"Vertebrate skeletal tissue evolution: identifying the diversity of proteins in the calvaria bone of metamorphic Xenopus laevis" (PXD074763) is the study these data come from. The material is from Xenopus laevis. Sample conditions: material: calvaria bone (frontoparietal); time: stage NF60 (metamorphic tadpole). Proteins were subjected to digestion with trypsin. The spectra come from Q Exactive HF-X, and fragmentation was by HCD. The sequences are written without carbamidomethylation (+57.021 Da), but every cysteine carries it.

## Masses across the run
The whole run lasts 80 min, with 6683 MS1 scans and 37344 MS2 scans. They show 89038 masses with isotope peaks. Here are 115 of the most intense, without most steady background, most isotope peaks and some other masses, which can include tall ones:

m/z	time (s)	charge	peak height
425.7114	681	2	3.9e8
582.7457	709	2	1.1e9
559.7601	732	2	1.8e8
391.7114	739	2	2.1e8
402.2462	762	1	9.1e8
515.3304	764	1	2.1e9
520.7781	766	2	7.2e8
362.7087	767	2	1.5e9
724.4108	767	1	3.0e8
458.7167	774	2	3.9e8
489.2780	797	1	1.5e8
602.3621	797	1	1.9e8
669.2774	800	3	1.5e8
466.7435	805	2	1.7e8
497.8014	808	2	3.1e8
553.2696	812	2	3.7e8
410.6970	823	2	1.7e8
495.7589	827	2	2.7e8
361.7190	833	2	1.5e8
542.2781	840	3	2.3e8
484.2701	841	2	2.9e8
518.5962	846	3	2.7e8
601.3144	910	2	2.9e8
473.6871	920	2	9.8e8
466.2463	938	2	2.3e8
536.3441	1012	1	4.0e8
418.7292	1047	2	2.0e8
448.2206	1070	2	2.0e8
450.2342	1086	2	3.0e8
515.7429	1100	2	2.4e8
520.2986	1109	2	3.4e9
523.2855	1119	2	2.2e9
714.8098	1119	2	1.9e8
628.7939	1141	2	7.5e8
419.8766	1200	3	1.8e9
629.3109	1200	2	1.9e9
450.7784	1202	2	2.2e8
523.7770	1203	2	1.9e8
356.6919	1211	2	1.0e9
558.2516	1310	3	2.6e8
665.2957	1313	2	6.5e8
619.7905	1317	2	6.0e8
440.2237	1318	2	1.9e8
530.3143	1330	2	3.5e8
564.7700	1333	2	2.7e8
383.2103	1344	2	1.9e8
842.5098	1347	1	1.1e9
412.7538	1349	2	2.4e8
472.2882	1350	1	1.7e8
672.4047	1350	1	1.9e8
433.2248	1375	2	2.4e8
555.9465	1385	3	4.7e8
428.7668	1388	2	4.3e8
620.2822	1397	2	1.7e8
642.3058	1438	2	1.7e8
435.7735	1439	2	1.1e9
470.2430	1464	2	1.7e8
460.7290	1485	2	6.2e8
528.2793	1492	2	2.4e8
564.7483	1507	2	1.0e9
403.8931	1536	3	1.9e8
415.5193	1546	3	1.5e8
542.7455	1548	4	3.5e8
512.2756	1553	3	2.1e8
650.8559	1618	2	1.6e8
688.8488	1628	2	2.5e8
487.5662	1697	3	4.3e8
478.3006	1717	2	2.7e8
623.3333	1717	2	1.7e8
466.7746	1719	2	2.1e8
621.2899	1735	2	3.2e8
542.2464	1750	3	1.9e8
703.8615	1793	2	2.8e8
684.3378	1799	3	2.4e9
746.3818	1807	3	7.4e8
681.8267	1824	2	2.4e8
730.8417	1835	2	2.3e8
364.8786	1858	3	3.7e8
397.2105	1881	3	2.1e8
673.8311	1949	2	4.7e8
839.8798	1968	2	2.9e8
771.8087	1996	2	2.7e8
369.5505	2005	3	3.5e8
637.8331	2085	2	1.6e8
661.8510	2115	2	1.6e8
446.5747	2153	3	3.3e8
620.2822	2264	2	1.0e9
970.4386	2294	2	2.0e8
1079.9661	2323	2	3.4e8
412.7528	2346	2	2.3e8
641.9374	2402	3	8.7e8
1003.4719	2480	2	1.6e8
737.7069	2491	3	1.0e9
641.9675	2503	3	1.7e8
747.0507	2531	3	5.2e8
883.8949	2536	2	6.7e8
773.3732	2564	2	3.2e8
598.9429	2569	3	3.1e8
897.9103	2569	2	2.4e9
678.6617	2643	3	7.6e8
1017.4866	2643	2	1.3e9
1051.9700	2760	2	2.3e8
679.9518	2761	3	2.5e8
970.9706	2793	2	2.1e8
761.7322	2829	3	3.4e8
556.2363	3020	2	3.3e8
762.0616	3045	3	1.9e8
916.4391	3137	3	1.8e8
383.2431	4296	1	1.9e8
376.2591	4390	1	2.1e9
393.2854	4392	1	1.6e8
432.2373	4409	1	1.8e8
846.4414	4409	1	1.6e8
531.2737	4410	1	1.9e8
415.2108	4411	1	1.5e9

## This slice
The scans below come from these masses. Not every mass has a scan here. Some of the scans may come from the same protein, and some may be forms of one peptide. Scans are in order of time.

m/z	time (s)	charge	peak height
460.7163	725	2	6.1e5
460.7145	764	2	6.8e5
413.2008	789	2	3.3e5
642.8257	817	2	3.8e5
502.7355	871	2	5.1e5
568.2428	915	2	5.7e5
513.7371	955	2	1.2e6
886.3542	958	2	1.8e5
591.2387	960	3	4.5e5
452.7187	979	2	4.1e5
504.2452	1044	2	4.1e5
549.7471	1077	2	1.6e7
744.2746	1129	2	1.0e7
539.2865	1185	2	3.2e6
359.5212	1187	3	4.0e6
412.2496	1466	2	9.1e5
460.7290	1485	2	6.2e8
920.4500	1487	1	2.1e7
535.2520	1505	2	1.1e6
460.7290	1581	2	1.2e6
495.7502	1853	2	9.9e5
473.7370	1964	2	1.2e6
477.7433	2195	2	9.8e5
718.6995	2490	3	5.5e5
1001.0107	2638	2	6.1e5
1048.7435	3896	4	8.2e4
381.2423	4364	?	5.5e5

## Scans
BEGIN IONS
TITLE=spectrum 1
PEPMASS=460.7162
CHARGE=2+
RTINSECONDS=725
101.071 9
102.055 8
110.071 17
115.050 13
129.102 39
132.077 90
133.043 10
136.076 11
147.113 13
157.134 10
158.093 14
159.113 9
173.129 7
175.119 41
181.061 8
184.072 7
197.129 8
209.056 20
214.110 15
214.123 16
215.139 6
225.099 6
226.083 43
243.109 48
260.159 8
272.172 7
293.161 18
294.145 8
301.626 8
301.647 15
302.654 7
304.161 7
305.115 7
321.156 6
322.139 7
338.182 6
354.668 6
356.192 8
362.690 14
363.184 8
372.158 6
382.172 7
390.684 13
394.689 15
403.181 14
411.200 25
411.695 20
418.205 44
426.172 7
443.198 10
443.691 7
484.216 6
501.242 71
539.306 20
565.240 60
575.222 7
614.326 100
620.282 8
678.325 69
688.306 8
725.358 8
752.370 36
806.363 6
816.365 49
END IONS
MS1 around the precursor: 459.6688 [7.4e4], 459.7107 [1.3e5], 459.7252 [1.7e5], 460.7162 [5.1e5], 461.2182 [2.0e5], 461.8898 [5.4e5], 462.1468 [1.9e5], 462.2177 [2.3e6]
Best match: NQLM(+15.99)NER 0.99
Protein: Matrix Gla protein (mgp.S, A0A974D2Q9)
Peak identities:
- 175.119: y1
- 304.161: y2
- 418.205: y3
- 565.240: y4
- 678.325: y5
- 243.109: b2
- 356.192: b3
- 158.093: y1-NH3
- 501.242: y4-CH4SO
- 614.326: y5-CH4SO
- 394.689: y6-H2O 2+
- 225.099: b2-H2O
- 226.083: b2-NH3
- 338.182: b3-H2O
- 101.071: imm(Q)
- 102.055: imm(E)

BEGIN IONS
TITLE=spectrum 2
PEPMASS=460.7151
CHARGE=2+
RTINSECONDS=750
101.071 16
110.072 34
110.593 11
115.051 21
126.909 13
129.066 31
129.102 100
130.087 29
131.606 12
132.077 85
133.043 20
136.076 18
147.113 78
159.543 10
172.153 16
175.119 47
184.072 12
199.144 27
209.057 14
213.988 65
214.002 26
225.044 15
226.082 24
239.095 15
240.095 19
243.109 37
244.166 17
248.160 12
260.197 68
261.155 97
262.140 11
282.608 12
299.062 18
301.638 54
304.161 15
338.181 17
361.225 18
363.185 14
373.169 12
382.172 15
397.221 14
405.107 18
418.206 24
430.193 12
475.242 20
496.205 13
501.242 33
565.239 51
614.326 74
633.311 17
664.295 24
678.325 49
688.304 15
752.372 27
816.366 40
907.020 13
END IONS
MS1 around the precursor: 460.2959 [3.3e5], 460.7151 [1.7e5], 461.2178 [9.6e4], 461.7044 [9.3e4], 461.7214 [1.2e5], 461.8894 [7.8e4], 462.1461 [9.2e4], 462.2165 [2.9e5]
Same precursor as scan 1 and at about the same time. Recurring here: scan 1's b2, y1, y2, y3, y4 and y5.
Best match: NQLM(+15.99)NER 0.99
Protein: Matrix Gla protein (mgp.S, A0A974D2Q9)
Peak identities:
- 175.119: y1
- 304.161: y2
- 418.206: y3
- 565.239: y4
- 678.325: y5
- 243.109: b2
- 501.242: y4-CH4SO
- 614.326: y5-CH4SO
- 226.082: b2-NH3
- 338.181: b3-H2O
- 101.071: imm(Q)

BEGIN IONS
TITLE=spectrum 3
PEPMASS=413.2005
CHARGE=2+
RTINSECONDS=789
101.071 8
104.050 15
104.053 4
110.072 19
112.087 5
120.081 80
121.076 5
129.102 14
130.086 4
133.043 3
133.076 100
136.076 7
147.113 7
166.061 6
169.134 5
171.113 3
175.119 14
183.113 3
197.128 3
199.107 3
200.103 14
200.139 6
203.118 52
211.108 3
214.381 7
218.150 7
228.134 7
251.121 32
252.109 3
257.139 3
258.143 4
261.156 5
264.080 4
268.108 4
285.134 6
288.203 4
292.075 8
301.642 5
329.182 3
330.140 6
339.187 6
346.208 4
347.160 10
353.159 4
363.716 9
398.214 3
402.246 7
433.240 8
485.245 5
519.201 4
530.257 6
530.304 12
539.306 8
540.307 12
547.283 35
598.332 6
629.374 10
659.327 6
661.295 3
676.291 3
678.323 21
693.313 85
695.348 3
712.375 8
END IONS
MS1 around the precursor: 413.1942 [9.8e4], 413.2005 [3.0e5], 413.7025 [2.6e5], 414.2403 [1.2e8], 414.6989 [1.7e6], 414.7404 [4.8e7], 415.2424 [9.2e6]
Best match: FMNSQAK 0.99
Protein: Matrix Gla protein (mgp.S, A0A974D2Q9)
Peak identities:
- 147.113: y1
- 218.150: y2
- 346.208: y3
- 433.240: y4
- 547.283: y5
- 678.323: y6
- 129.102: y1-H2O
- 130.086: y1-NH3
- 200.139: y2-H2O
- 329.182: y3-NH3
- 530.257: y5-NH3
- 661.295: y6-NH3
- 251.121: a2
- 330.140: internal NSQ
- 101.071: imm(Q)
- 104.053: imm(M)
- 120.081: imm(F)

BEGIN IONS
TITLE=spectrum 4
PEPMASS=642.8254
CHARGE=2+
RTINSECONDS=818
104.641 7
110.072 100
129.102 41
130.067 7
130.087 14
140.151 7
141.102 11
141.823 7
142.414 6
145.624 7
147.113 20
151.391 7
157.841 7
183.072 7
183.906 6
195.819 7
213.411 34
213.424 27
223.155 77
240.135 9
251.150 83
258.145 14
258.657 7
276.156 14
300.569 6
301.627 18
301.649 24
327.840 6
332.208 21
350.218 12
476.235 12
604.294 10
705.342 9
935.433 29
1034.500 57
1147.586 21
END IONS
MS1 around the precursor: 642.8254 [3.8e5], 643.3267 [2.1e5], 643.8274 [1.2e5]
Best match: HLVTETQAEEK 0.99
Protein: Thyroxine-binding globulin (serpina3.L, A0A1L8F9L8)
Peak identities:
- 147.113: y1
- 276.156: y2
- 476.235: y4
- 604.294: y5
- 705.342: y6
- 935.433: y8
- 1034.500: y9
- 1147.586: y10
- 251.150: b2
- 350.218: b3
- 129.102: y1-H2O
- 130.087: y1-NH3
- 258.145: y2-H2O
- 332.208: b3-H2O
- 223.155: a2
- 110.072: imm(H)

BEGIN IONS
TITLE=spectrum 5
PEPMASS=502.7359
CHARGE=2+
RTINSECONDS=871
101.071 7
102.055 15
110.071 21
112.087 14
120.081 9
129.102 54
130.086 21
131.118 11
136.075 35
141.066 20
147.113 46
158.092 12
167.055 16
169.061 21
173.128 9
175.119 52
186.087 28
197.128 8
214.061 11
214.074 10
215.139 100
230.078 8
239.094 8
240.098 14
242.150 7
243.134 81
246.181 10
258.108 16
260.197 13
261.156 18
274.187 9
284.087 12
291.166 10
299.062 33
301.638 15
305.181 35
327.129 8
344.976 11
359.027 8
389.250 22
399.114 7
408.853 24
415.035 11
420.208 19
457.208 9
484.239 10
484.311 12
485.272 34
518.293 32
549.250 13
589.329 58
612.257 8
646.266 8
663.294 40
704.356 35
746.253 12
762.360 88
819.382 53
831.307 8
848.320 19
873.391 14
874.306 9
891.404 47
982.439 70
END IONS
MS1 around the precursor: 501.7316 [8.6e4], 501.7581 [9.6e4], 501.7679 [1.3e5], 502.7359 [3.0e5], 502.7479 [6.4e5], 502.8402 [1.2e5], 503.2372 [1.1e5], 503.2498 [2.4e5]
Best match: ANDDAETLR 0.99
Protein: Annexin (anxa5.S, Q6GR36)
Peak identities:
- 175.119: y1
- 389.250: y3
- 518.293: y4
- 589.329: y5
- 704.356: y6
- 819.382: y7
- 186.087: b2
- 169.061: b2-NH3
- 284.087: b3-NH3
- 399.114: b4-NH3
- 158.092: a2
- 102.055: imm(E)
- 112.087: imm(R-NH3)

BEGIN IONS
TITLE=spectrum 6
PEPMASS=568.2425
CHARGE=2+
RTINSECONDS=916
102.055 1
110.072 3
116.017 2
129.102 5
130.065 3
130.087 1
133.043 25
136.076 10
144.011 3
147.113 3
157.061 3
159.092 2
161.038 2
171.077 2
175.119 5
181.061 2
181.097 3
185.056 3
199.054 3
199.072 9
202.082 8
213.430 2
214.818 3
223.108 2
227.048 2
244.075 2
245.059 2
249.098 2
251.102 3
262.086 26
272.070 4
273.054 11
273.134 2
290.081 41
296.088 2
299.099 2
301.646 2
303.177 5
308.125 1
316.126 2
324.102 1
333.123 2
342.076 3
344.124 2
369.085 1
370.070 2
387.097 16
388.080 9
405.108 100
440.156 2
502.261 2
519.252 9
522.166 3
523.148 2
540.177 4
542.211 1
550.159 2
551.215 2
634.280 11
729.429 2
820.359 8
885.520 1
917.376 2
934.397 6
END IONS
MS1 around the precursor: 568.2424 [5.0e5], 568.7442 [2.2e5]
Best match: SNNWDSEQR 0.99
Protein: Galectin (XELAEV_18023717mg, A0A974HPT7)
Peak identities:
- 175.119: y1
- 303.177: y2
- 519.252: y4
- 634.280: y5
- 820.359: y6
- 934.397: y7
- 202.082: b2
- 316.126: b3
- 917.376: y7-NH3
- 185.056: b2-NH3
- 299.099: b3-NH3
- 102.055: imm(E)
- 159.092: imm(W)

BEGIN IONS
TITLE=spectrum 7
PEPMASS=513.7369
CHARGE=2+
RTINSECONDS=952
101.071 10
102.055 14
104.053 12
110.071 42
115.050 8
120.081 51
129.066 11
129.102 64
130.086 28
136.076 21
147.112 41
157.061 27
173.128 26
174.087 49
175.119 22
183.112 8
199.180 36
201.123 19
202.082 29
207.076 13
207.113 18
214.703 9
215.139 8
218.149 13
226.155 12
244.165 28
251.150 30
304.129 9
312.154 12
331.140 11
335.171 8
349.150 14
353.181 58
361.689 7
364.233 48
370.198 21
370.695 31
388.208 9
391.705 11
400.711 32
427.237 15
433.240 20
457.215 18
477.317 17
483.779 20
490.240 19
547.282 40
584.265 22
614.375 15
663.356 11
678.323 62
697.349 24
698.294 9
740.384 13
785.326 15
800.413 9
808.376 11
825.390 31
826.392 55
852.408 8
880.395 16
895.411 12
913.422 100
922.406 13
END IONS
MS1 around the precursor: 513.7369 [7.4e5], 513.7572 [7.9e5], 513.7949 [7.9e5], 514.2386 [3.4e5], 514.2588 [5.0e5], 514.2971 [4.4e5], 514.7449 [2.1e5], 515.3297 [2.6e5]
Relative to scan 3, this peptide measures about 201.07 Da heavier. Shared peaks include that scan's y1, y2, y4, y5 and y6.
Best match: NSFMNSQAK 0.99
Protein: Matrix Gla protein (mgp.S, A0A974D2Q9)
Peak identities:
- 147.112: y1
- 218.149: y2
- 433.240: y4
- 547.282: y5
- 678.323: y6
- 825.390: y7
- 202.082: b2
- 349.150: b3
- 129.102: y1-H2O
- 130.086: y1-NH3
- 201.123: y2-NH3
- 331.140: b3-H2O
- 174.087: a2
- 101.071: imm(Q)
- 104.053: imm(M)
- 120.081: imm(F)

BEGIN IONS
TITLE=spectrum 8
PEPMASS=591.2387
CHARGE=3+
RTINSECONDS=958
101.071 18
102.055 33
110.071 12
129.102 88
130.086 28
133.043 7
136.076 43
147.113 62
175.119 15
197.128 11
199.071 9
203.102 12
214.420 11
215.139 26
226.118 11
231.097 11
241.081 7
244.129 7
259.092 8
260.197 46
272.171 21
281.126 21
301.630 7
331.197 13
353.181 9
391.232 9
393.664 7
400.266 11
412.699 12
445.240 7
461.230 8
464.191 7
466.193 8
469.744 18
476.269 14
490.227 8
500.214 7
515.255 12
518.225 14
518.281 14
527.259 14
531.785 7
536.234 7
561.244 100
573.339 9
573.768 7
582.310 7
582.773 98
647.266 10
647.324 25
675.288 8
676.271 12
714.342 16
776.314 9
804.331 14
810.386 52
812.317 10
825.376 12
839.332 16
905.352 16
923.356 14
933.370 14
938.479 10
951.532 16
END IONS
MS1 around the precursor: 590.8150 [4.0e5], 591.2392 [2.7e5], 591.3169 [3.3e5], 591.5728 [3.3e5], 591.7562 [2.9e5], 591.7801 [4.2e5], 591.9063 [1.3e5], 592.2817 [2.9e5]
Best match: QRETCEEYDPCER 0.99
Protein: Matrix Gla protein (mgp.S, A0A974D2Q9)
Peak identities:
- 175.119: y1
- 464.191: y3
- 561.244: y4
- 281.126: y4 2+
- 676.271: y5
- 839.332: y6
- 515.255: b4
- 675.288: b5
- 804.331: b6
- 933.370: b7
- 393.664: b6-H2O 2+
- 101.071: a1
- 102.055: imm(E)
- 133.043: imm(C(cam))
- 136.076: imm(Y)
Probably co-isolated: EDKYEEEIK [z=2] - y1 147.113, y2 260.197, y4 518.281, b4 536.234, y5 647.324, y6 810.386, b7 923.356, y7 938.479

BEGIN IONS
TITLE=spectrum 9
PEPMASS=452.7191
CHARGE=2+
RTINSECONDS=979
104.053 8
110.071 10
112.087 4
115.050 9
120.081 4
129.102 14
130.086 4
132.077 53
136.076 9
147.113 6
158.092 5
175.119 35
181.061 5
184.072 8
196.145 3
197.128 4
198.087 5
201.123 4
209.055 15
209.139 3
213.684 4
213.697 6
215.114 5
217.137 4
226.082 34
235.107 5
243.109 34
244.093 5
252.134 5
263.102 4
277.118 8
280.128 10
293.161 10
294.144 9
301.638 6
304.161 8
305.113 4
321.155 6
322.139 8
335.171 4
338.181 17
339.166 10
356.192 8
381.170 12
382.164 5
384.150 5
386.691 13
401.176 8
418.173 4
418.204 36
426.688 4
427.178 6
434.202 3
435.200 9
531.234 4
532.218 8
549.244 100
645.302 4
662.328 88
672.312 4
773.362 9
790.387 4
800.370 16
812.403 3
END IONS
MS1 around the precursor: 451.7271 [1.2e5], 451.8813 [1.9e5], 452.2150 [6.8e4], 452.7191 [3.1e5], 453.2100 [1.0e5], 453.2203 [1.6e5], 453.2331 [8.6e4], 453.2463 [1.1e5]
Against scan 2, this peptide measures about 15.99 Da lighter. Shared peaks include that scan's b2, y1, y2 and y3. Shifted by that mass: that scan's y4 to 549.244, y5 to 662.328.
Best match: NQLMNER 0.99
Protein: Matrix Gla protein (mgp.S, A0A974D2Q9)
Peak identities:
- 175.119: y1
- 304.161: y2
- 418.204: y3
- 549.244: y4
- 662.328: y5
- 790.387: y6
- 243.109: b2
- 356.192: b3
- 158.092: y1-NH3
- 401.176: y3-NH3
- 531.234: y4-H2O
- 532.218: y4-NH3
- 645.302: y5-NH3
- 773.362: y6-NH3
- 386.691: y6-H2O 2+
- 226.082: b2-NH3
- 338.181: b3-H2O
- 339.166: b3-NH3
- 215.114: a2
- 244.093: internal NE
- 104.053: imm(M)
- 112.087: imm(R-NH3)

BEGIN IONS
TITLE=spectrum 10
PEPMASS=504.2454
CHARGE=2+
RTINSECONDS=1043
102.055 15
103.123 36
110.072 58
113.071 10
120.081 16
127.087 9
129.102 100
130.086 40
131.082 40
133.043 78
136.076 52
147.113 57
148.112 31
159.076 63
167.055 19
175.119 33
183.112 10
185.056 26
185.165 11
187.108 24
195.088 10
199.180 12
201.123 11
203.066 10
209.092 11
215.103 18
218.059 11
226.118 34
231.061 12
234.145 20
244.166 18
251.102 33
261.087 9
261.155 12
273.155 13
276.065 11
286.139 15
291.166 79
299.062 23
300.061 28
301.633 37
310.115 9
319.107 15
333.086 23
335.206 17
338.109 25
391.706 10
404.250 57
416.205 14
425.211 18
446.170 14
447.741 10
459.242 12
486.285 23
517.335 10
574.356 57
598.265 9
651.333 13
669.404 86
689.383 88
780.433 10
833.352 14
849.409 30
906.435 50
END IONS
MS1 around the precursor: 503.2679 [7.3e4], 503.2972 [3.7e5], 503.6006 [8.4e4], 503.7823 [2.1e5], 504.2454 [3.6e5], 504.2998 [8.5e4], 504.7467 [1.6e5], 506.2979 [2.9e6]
Best match: TGCDGIIGSK 0.99
Protein: A disintegrin and metalloproteinase with thrombospondin motifs 5 (adamts5.S, A0A1L8H558)
Peak identities:
- 147.113: y1
- 234.145: y2
- 291.166: y3
- 404.250: y4
- 517.335: y5
- 574.356: y6
- 689.383: y7
- 849.409: y8
- 425.211: y8 2+
- 906.435: y9
- 159.076: b2
- 319.107: b3
- 129.102: y1-H2O
- 130.086: y1-NH3
- 273.155: y3-H2O
- 416.205: y8-H2O 2+
- 131.082: a2
- 286.139: internal DGI
- 333.086: internal GCD
- 446.170: internal CDGI
- 133.043: imm(C(cam))

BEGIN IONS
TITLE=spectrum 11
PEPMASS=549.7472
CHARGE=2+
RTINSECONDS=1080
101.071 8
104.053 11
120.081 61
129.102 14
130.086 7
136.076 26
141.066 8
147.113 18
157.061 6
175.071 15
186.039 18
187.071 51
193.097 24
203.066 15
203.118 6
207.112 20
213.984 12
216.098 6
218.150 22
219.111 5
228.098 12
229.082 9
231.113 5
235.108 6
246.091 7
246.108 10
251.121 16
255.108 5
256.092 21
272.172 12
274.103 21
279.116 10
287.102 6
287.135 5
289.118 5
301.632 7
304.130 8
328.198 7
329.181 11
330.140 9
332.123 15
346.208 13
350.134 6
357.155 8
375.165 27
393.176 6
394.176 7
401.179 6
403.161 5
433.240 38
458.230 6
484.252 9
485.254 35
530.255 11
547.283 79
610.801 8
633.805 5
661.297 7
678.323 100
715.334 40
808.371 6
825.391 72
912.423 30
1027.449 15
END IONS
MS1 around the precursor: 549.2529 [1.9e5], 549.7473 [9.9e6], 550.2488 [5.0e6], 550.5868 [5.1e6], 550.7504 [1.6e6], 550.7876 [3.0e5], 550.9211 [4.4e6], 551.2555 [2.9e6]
Against scan 7, this peptide measures about 72.02 Da heavier. Shared peaks include that scan's y1, y2, y4, y5, y6 and y7. Moved by the same mass: scan 7's b2 to 274.103 (b3 here).
Best match: AN(+0.98)SFMNSQAK 0.99
Protein: Matrix Gla protein (mgp.S, A0A974D2Q9)
Peak identities:
- 147.113: y1
- 218.150: y2
- 346.208: y3
- 433.240: y4
- 547.283: y5
- 678.323: y6
- 825.391: y7
- 912.423: y8
- 1027.449: y9
- 187.071: b2
- 274.103: b3
- 129.102: y1-H2O
- 130.086: y1-NH3
- 328.198: y3-H2O
- 329.181: y3-NH3
- 530.255: y5-NH3
- 661.297: y6-NH3
- 808.371: y7-NH3
- 256.092: b3-H2O
- 403.161: b4-H2O
- 246.108: a3
- 175.071: internal N(+0.98)S-CO
- 203.066: internal N(+0.98)S
- 207.112: internal SF-CO
- 216.098: internal SQ
- 235.108: internal SF
- 246.091: internal MN
- 251.121: internal FM-CO
- 279.116: internal FM
- 287.135: internal SQA
- 330.140: internal NSQ
- 332.123: internal N(+0.98)SF-H2O
- 350.134: internal N(+0.98)SF
- 401.179: internal NSQA
- 101.071: imm(Q)
- 104.053: imm(M)
- 120.081: imm(F)

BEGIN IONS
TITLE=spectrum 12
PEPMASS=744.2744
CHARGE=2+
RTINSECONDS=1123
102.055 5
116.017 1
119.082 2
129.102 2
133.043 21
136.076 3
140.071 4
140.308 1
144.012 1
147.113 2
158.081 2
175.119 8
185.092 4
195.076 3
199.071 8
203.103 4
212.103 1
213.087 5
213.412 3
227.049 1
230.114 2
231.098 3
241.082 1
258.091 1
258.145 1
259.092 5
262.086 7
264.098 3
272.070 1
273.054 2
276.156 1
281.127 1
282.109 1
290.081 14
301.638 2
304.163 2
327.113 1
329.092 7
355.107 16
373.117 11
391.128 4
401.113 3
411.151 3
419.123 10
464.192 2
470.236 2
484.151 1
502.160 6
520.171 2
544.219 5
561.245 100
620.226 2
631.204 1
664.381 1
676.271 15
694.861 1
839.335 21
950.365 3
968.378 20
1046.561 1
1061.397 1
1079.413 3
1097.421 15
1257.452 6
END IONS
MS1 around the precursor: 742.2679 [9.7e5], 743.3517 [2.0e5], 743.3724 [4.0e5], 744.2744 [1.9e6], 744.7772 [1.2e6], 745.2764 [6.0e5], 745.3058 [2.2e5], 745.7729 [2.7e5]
Against scan 8, this peptide measures about 284.16 Da lighter. Recurring here: scan 8's y1, y3, y4, y5 and y6. Moved by the same mass: that scan's b4 to 231.098 (b2 here), b5 to 391.128 (b3 here), b6 to 520.171 (b4 here).
Best match: ETCEEYDPCER 0.99
Protein: Matrix Gla protein (mgp.S, A0A974D2Q9)
Peak identities:
- 175.119: y1
- 304.163: y2
- 464.192: y3
- 561.245: y4
- 676.271: y5
- 839.335: y6
- 968.378: y7
- 1097.421: y8
- 1257.452: y9
- 231.098: b2
- 391.128: b3
- 520.171: b4
- 544.219: y4-NH3
- 950.365: y7-H2O
- 1079.413: y8-H2O
- 620.226: y9-H2O 2+
- 213.087: b2-H2O
- 373.117: b3-H2O
- 502.160: b4-H2O
- 631.204: b5-H2O
- 102.055: a1
- 203.103: a2
- 241.082: internal EE-H2O
- 258.091: internal PC
- 259.092: internal EE
- 262.086: internal TC
- 272.070: internal CE-H2O
- 290.081: internal CE
- 401.113: internal CEE-H2O
- 419.123: internal CEE
- 133.043: imm(C(cam))
- 136.076: imm(Y)

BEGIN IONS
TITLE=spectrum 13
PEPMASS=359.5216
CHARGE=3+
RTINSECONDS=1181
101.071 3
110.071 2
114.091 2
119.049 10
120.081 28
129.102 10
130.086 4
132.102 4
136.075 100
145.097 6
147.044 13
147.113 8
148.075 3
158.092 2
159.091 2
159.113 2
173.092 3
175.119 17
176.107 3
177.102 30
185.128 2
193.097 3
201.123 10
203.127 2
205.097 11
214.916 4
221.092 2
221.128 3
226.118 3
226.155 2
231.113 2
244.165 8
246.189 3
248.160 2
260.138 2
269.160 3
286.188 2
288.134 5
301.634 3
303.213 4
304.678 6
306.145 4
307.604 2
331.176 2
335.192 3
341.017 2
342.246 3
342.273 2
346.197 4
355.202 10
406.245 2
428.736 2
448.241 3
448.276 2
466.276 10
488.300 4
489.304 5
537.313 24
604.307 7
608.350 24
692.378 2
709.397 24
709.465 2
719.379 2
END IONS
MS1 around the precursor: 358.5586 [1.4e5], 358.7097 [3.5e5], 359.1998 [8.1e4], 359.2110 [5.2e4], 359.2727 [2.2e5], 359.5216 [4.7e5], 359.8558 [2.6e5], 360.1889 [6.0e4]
Best match: YGFTAAYKR 0.99
Protein: Matrix Gla protein (mgp.S, A0A974D2Q9)
Peak identities:
- 175.119: y1
- 303.213: y2
- 466.276: y3
- 537.313: y4
- 269.160: y4 2+
- 608.350: y5
- 304.678: y5 2+
- 709.397: y6
- 355.202: y6 2+
- 428.736: y7 2+
- 221.092: b2
- 158.092: y1-NH3
- 286.188: y2-NH3
- 346.197: y6-H2O 2+
- 448.241: y8-H2O 2+
- 193.097: a2
- 145.097: internal TA-CO
- 173.092: internal TA
- 177.102: internal GF-CO
- 205.097: internal GF
- 288.134: internal GFT-H2O
- 306.145: internal GFT
- 120.081: imm(F)
- 136.075: imm(Y)

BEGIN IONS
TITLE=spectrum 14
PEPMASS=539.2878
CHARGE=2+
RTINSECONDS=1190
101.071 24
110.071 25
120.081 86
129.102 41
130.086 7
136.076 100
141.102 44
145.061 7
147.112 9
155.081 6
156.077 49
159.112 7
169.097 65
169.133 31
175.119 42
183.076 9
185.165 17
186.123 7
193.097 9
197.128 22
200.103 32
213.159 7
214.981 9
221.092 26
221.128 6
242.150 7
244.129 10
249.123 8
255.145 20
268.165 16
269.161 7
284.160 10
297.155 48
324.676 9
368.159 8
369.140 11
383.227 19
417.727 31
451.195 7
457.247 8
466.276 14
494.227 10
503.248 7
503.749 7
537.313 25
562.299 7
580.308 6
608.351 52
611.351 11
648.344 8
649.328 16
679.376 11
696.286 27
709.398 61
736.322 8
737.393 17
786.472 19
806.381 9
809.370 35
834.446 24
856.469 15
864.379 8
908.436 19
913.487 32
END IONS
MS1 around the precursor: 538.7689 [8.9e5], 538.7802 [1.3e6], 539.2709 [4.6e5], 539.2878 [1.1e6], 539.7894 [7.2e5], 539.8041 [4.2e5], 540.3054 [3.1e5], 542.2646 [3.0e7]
Best match: YGFTAAYKR as its M+1 isotope 0.90
Protein: Matrix Gla protein (mgp.S, A0A974D2Q9)
Peak identities:
- 175.119: y1
- 466.276: y3
- 537.313: y4
- 269.161: y4 2+
- 608.351: y5
- 709.398: y6
- 856.469: y7
- 913.487: y8
- 457.247: y8 2+
- 221.092: b2
- 368.159: b3
- 451.195: b4-H2O
- 193.097: a2
- 244.129: internal TAA
- 120.081: imm(F)
- 136.076: imm(Y)

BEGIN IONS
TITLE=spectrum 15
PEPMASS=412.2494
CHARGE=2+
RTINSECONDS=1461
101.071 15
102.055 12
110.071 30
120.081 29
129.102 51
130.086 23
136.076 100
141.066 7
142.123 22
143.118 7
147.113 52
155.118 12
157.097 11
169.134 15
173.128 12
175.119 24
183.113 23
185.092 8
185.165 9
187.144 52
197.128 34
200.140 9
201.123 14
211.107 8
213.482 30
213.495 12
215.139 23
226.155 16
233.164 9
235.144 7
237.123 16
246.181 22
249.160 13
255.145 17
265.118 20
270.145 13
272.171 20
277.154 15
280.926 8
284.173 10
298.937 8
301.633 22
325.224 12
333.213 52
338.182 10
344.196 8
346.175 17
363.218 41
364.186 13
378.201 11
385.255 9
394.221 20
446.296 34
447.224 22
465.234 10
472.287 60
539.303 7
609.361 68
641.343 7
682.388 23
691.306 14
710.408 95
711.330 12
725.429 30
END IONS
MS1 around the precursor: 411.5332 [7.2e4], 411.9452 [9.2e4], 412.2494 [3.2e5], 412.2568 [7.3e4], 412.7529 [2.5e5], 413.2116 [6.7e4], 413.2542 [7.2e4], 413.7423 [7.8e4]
Best match: ITYLSVK 0.45; or LTYLSVK 0.45
Protein: Galectin (XELAEV_18023717mg, A0A974HPT7)
Peak identities for the first candidate:
- 147.113: y1
- 246.181: y2
- 333.213: y3
- 446.296: y4
- 609.361: y5
- 710.408: y6
- 215.139: b2
- 378.201: b3
- 129.102: y1-H2O
- 130.086: y1-NH3
- 197.128: b2-H2O
- 187.144: a2
- 346.175: internal YLS-H2O
- 364.186: internal YLS
- 465.234: internal TYLS
- 136.076: imm(Y)

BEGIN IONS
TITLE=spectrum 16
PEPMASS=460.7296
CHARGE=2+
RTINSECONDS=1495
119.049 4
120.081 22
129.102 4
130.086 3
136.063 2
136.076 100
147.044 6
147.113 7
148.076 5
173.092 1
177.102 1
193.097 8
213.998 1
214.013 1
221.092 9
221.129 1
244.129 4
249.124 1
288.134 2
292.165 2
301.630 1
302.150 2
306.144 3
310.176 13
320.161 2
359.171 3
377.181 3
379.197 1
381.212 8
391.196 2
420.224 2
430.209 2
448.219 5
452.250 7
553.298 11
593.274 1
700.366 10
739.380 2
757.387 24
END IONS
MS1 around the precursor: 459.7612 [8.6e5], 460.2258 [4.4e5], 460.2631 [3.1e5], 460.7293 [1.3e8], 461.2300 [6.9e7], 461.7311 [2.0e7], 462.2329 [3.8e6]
Relative to scan 13, this peptide measures about 156.10 Da lighter. Shared peaks include that scan's b2. Moved by the same mass: scan 13's y2 to 147.113 (y1 here), y3 to 310.176 (y2 here), y4 to 381.212 (y3 here), y5 to 452.250 (y4 here), y6 to 553.298 (y5 here).
Best match: YGFTAAYK 0.99
Protein: Matrix Gla protein (mgp.S, A0A974D2Q9)
Peak identities:
- 147.113: y1
- 310.176: y2
- 381.212: y3
- 452.250: y4
- 553.298: y5
- 700.366: y6
- 757.387: y7
- 379.197: y7 2+
- 221.092: b2
- 129.102: y1-H2O
- 130.086: y1-NH3
- 292.165: y2-H2O
- 739.380: y7-H2O
- 593.274: b6-H2O
- 193.097: a2
- 173.092: internal TA
- 221.129: internal FT-CO
- 244.129: internal TAA
- 249.124: internal FT
- 288.134: internal GFT-H2O
- 302.150: internal FTA-H2O
- 306.144: internal GFT
- 320.161: internal FTA
- 377.181: internal GFTA
- 391.196: internal FTAA
- 120.081: imm(F)
- 136.076: imm(Y)

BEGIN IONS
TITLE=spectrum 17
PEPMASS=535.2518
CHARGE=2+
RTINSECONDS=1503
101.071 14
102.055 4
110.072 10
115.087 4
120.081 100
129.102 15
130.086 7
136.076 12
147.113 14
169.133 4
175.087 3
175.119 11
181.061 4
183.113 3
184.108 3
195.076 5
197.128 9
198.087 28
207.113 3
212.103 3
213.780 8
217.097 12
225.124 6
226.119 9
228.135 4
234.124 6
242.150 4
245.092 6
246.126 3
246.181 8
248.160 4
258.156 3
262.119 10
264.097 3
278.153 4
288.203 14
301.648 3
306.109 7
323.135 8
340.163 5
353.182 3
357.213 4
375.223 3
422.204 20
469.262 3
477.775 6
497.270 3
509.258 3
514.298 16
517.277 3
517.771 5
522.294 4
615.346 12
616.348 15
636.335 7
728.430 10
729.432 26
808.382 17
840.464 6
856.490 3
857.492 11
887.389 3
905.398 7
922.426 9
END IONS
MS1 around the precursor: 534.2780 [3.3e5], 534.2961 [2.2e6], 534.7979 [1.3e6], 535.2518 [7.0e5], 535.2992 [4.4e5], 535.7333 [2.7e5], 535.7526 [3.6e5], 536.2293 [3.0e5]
Best match: FNGDNFEVK 0.99
Protein: Galectin (XELAEV_18023717mg, A0A974HPT7)
Peak identities:
- 147.113: y1
- 246.181: y2
- 375.223: y3
- 522.294: y4
- 636.335: y5
- 808.382: y7
- 922.426: y8
- 262.119: b2
- 129.102: y1-H2O
- 130.086: y1-NH3
- 357.213: y3-H2O
- 905.398: y8-NH3
- 245.092: b2-NH3
- 234.124: a2
- 102.055: imm(E)
- 120.081: imm(F)

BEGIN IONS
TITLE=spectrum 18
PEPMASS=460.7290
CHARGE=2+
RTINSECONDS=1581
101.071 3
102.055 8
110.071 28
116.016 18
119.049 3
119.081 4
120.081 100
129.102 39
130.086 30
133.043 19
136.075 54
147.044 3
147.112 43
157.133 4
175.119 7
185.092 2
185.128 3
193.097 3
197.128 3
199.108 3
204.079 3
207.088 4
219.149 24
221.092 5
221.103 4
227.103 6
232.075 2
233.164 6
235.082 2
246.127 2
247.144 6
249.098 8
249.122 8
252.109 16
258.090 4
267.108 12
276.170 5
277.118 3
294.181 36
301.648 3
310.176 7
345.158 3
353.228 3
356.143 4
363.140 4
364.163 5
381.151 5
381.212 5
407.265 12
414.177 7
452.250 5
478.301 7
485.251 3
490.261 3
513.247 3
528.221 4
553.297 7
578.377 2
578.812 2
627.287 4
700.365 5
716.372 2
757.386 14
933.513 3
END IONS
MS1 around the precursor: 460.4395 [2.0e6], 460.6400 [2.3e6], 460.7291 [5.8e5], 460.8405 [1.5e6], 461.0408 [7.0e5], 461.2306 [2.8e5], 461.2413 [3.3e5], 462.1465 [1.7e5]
The same precursor as scan 16. Shared peaks include that scan's b2, y1, y2, y3, y4, y5, y6 and y7.
Best match: YGFTAAYK 0.99
Protein: Matrix Gla protein (mgp.S, A0A974D2Q9)
Peak identities:
- 147.112: y1
- 310.176: y2
- 381.212: y3
- 452.250: y4
- 553.297: y5
- 700.365: y6
- 757.386: y7
- 221.092: b2
- 129.102: y1-H2O
- 130.086: y1-NH3
- 193.097: a2
- 249.122: internal FT
- 120.081: imm(F)
- 136.075: imm(Y)

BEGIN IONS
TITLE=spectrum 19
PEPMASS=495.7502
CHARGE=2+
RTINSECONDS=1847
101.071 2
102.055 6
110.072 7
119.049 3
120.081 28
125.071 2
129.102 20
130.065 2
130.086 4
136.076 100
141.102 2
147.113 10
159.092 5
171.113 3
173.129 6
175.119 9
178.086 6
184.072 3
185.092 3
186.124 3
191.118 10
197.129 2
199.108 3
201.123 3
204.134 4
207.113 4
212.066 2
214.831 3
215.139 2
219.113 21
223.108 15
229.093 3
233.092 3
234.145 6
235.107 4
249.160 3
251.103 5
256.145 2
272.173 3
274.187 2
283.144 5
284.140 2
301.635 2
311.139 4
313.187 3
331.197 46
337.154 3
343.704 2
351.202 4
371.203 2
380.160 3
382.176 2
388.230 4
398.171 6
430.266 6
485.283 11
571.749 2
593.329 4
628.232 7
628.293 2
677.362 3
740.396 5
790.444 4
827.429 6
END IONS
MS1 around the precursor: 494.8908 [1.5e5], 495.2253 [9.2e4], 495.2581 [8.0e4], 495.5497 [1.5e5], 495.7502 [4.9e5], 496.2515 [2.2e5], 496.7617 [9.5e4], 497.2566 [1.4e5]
Best match: YSFYVPSK 0.99
Protein: A disintegrin and metalloproteinase with thrombospondin motifs 5 (adamts5.S, A0A1L8H558)
Peak identities:
- 147.113: y1
- 234.145: y2
- 331.197: y3
- 430.266: y4
- 593.329: y5
- 740.396: y6
- 827.429: y7
- 251.103: b2
- 398.171: b3
- 129.102: y1-H2O
- 130.086: y1-NH3
- 313.187: y3-H2O
- 233.092: b2-H2O
- 380.160: b3-H2O
- 223.108: a2
- 185.092: internal PS
- 197.129: internal VP
- 207.113: internal SF-CO
- 235.107: internal SF
- 283.144: internal FY-CO
- 311.139: internal FY
- 120.081: imm(F)
- 136.076: imm(Y)

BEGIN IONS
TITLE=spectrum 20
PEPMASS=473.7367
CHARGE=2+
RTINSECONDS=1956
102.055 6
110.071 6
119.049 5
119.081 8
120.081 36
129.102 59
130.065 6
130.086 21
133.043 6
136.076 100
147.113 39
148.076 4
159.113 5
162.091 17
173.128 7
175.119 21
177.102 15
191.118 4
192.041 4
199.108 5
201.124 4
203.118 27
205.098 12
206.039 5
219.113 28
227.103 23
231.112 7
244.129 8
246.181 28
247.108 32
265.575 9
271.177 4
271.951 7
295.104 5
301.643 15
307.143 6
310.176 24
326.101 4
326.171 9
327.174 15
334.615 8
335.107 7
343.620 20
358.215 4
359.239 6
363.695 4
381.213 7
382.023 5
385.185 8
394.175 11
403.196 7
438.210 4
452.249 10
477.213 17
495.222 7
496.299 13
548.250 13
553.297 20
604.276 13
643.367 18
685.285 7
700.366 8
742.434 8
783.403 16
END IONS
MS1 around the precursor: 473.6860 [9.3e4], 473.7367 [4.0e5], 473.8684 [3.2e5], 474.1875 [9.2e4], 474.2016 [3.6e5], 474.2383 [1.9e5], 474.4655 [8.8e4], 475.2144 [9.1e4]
Compared with scan 16, the neutral mass is about 26.01 Da heavier. Shared peaks include scan 16's y1, y2, y3, y4, y5 and y6. Moved by the same mass: that scan's b2 to 247.108.
Best match: (+26.02)-YGFTAAYK 0.75
Protein: Matrix Gla protein (mgp.S, A0A974D2Q9), if the peptide is right
Peak identities:
- 147.113: y1
- 310.176: y2
- 381.213: y3
- 452.249: y4
- 553.297: y5
- 700.366: y6
- 247.108: b2
- 394.175: b3
- 495.222: b4
- 129.102: y1-H2O
- 130.086: y1-NH3
- 477.213: b4-H2O
- 548.250: b5-H2O
- 162.091: a1
- 219.113: a2
- 177.102: internal GF-CO
- 205.098: internal GF
- 244.129: internal TAA
- 120.081: imm(F)
- 136.076: imm(Y)

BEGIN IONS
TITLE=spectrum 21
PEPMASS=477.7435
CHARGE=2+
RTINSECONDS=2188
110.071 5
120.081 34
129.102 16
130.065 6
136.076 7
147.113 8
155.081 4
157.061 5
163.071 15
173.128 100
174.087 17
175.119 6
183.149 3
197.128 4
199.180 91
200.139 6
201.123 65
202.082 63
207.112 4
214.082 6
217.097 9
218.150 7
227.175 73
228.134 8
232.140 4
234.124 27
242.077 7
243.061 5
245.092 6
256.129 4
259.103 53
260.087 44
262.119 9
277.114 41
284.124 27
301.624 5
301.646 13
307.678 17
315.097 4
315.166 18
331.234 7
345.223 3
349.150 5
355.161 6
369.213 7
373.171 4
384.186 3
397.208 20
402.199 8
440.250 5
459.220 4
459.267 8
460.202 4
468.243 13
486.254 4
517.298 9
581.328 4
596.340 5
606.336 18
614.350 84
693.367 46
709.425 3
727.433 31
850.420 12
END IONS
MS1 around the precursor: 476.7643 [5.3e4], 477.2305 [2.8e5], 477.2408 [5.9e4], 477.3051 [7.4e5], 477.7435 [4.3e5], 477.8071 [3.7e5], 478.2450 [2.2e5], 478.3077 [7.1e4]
Best match: NFSFNLGR 0.90
Protein: Galectin (XELAEV_18023717mg, A0A974HPT7)
Peak identities:
- 175.119: y1
- 232.140: y2
- 345.223: y3
- 459.267: y4
- 606.336: y5
- 693.367: y6
- 262.119: b2
- 349.150: b3
- 245.092: b2-NH3
- 234.124: a2
- 120.081: imm(F)

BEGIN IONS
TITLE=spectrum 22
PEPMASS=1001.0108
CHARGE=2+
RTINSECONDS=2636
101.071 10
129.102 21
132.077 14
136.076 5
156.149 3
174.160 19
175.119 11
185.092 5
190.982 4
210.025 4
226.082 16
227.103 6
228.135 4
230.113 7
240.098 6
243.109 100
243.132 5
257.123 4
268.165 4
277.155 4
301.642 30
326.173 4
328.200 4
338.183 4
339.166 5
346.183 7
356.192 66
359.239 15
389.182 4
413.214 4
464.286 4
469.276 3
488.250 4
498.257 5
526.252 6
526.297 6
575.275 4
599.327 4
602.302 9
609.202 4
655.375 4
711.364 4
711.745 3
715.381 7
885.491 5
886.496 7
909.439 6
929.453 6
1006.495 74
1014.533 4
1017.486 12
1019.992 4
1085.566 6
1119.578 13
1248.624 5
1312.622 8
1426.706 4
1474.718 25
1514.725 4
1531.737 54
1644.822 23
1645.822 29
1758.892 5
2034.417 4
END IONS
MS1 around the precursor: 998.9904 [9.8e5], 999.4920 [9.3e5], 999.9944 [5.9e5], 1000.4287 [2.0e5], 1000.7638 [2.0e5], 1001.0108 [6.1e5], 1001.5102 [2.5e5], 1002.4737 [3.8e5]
Best match: NQILGPEELPGQSYDAIR as its M+1 isotope 0.99
Protein: A disintegrin and metalloproteinase with thrombospondin motifs 5 (adamts5.S, A0A1L8H558)
Peak identities:
- 175.119: y1
- 359.239: y3
- 909.439: y8
- 1006.495: y9
- 1119.578: y10
- 1248.624: y11
- 1474.718: y13
- 1531.737: y14
- 1644.822: y15
- 243.109: b2
- 356.192: b3
- 469.276: b4
- 526.297: b5
- 226.082: b2-NH3
- 338.183: b3-H2O
- 339.166: b3-NH3
- 328.200: a3
- 227.103: internal PE
- 243.132: internal EL
- 268.165: internal LGP
- 101.071: imm(Q)
- 136.076: imm(Y)
- 1645.822: y15 iso1

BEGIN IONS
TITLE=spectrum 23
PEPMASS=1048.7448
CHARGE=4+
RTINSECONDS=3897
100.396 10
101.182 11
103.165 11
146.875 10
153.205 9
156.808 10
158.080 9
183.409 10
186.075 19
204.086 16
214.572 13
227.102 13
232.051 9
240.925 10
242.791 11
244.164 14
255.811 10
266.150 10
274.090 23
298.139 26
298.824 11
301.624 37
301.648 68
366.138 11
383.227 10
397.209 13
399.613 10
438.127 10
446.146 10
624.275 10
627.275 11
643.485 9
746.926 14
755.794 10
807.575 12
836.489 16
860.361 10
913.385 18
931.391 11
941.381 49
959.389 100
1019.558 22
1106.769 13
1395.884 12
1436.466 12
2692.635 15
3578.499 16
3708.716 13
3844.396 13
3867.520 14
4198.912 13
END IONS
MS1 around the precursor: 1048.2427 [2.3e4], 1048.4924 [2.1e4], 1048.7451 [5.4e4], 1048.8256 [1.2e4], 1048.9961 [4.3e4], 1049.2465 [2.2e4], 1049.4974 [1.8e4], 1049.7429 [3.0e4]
Best match: unidentified

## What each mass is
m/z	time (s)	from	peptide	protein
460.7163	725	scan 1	NQLM(+15.99)NER	mgp.S
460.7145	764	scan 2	NQLM(+15.99)NER	mgp.S
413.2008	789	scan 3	FMNSQAK	mgp.S
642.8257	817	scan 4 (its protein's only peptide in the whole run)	HLVTETQAEEK	serpina3.L (rests on one peptide)
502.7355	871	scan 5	ANDDAETLR	anxa5.S
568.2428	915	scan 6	SNNWDSEQR	Galectin (A0A974HPT7)
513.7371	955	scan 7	NSFMNSQAK	mgp.S
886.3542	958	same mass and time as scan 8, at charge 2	QRETCEEYDPCER	mgp.S
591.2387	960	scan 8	QRETCEEYDPCER	mgp.S
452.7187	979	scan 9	NQLMNER	mgp.S
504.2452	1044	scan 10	TGCDGIIGSK	adamts5.S
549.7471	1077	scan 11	AN(+0.98)SFMNSQAK	mgp.S
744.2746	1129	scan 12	ETCEEYDPCER	mgp.S
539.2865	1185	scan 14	YGFTAAYKR as its M+1 isotope	mgp.S
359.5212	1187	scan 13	YGFTAAYKR	mgp.S
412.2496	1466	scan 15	ITYLSVK (I or L uncertain)	Galectin (A0A974HPT7)
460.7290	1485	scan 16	YGFTAAYK	mgp.S
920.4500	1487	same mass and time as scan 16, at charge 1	YGFTAAYK	mgp.S
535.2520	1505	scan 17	FNGDNFEVK	Galectin (A0A974HPT7)
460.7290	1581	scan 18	YGFTAAYK	mgp.S
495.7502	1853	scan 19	YSFYVPSK	adamts5.S
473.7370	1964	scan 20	(+26.02)-YGFTAAYK (uncertain)	mgp.S, if the peptide is right
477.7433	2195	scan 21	NFSFNLGR	Galectin (A0A974HPT7)
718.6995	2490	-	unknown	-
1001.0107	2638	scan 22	NQILGPEELPGQSYDAIR as its M+1 isotope	adamts5.S
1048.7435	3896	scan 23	unknown	-
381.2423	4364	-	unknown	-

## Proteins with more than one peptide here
- Scans 1, 2, 3, 7, 8, 9, 11, 12, 13, 14, 16 and 18: 8 peptides of Matrix Gla protein (mgp.S, A0A974D2Q9). These scans cover residues 41-57, 69-81 and 86-94 of its 104 residues. Scan 20 may belong here too.
- Scans 6, 15, 17 and 21: 4 peptides of Galectin (XELAEV_18023717mg, A0A974HPT7). These scans cover residues 105-112, 137-145, 163-171 and 189-195 of its 206 residues.
- Scans 10, 19 and 22: 3 peptides of A disintegrin and metalloproteinase with thrombospondin motifs 5 (adamts5.S, A0A1L8H558). These scans cover residues 461-478, 689-698 and 830-837 of its 911 residues.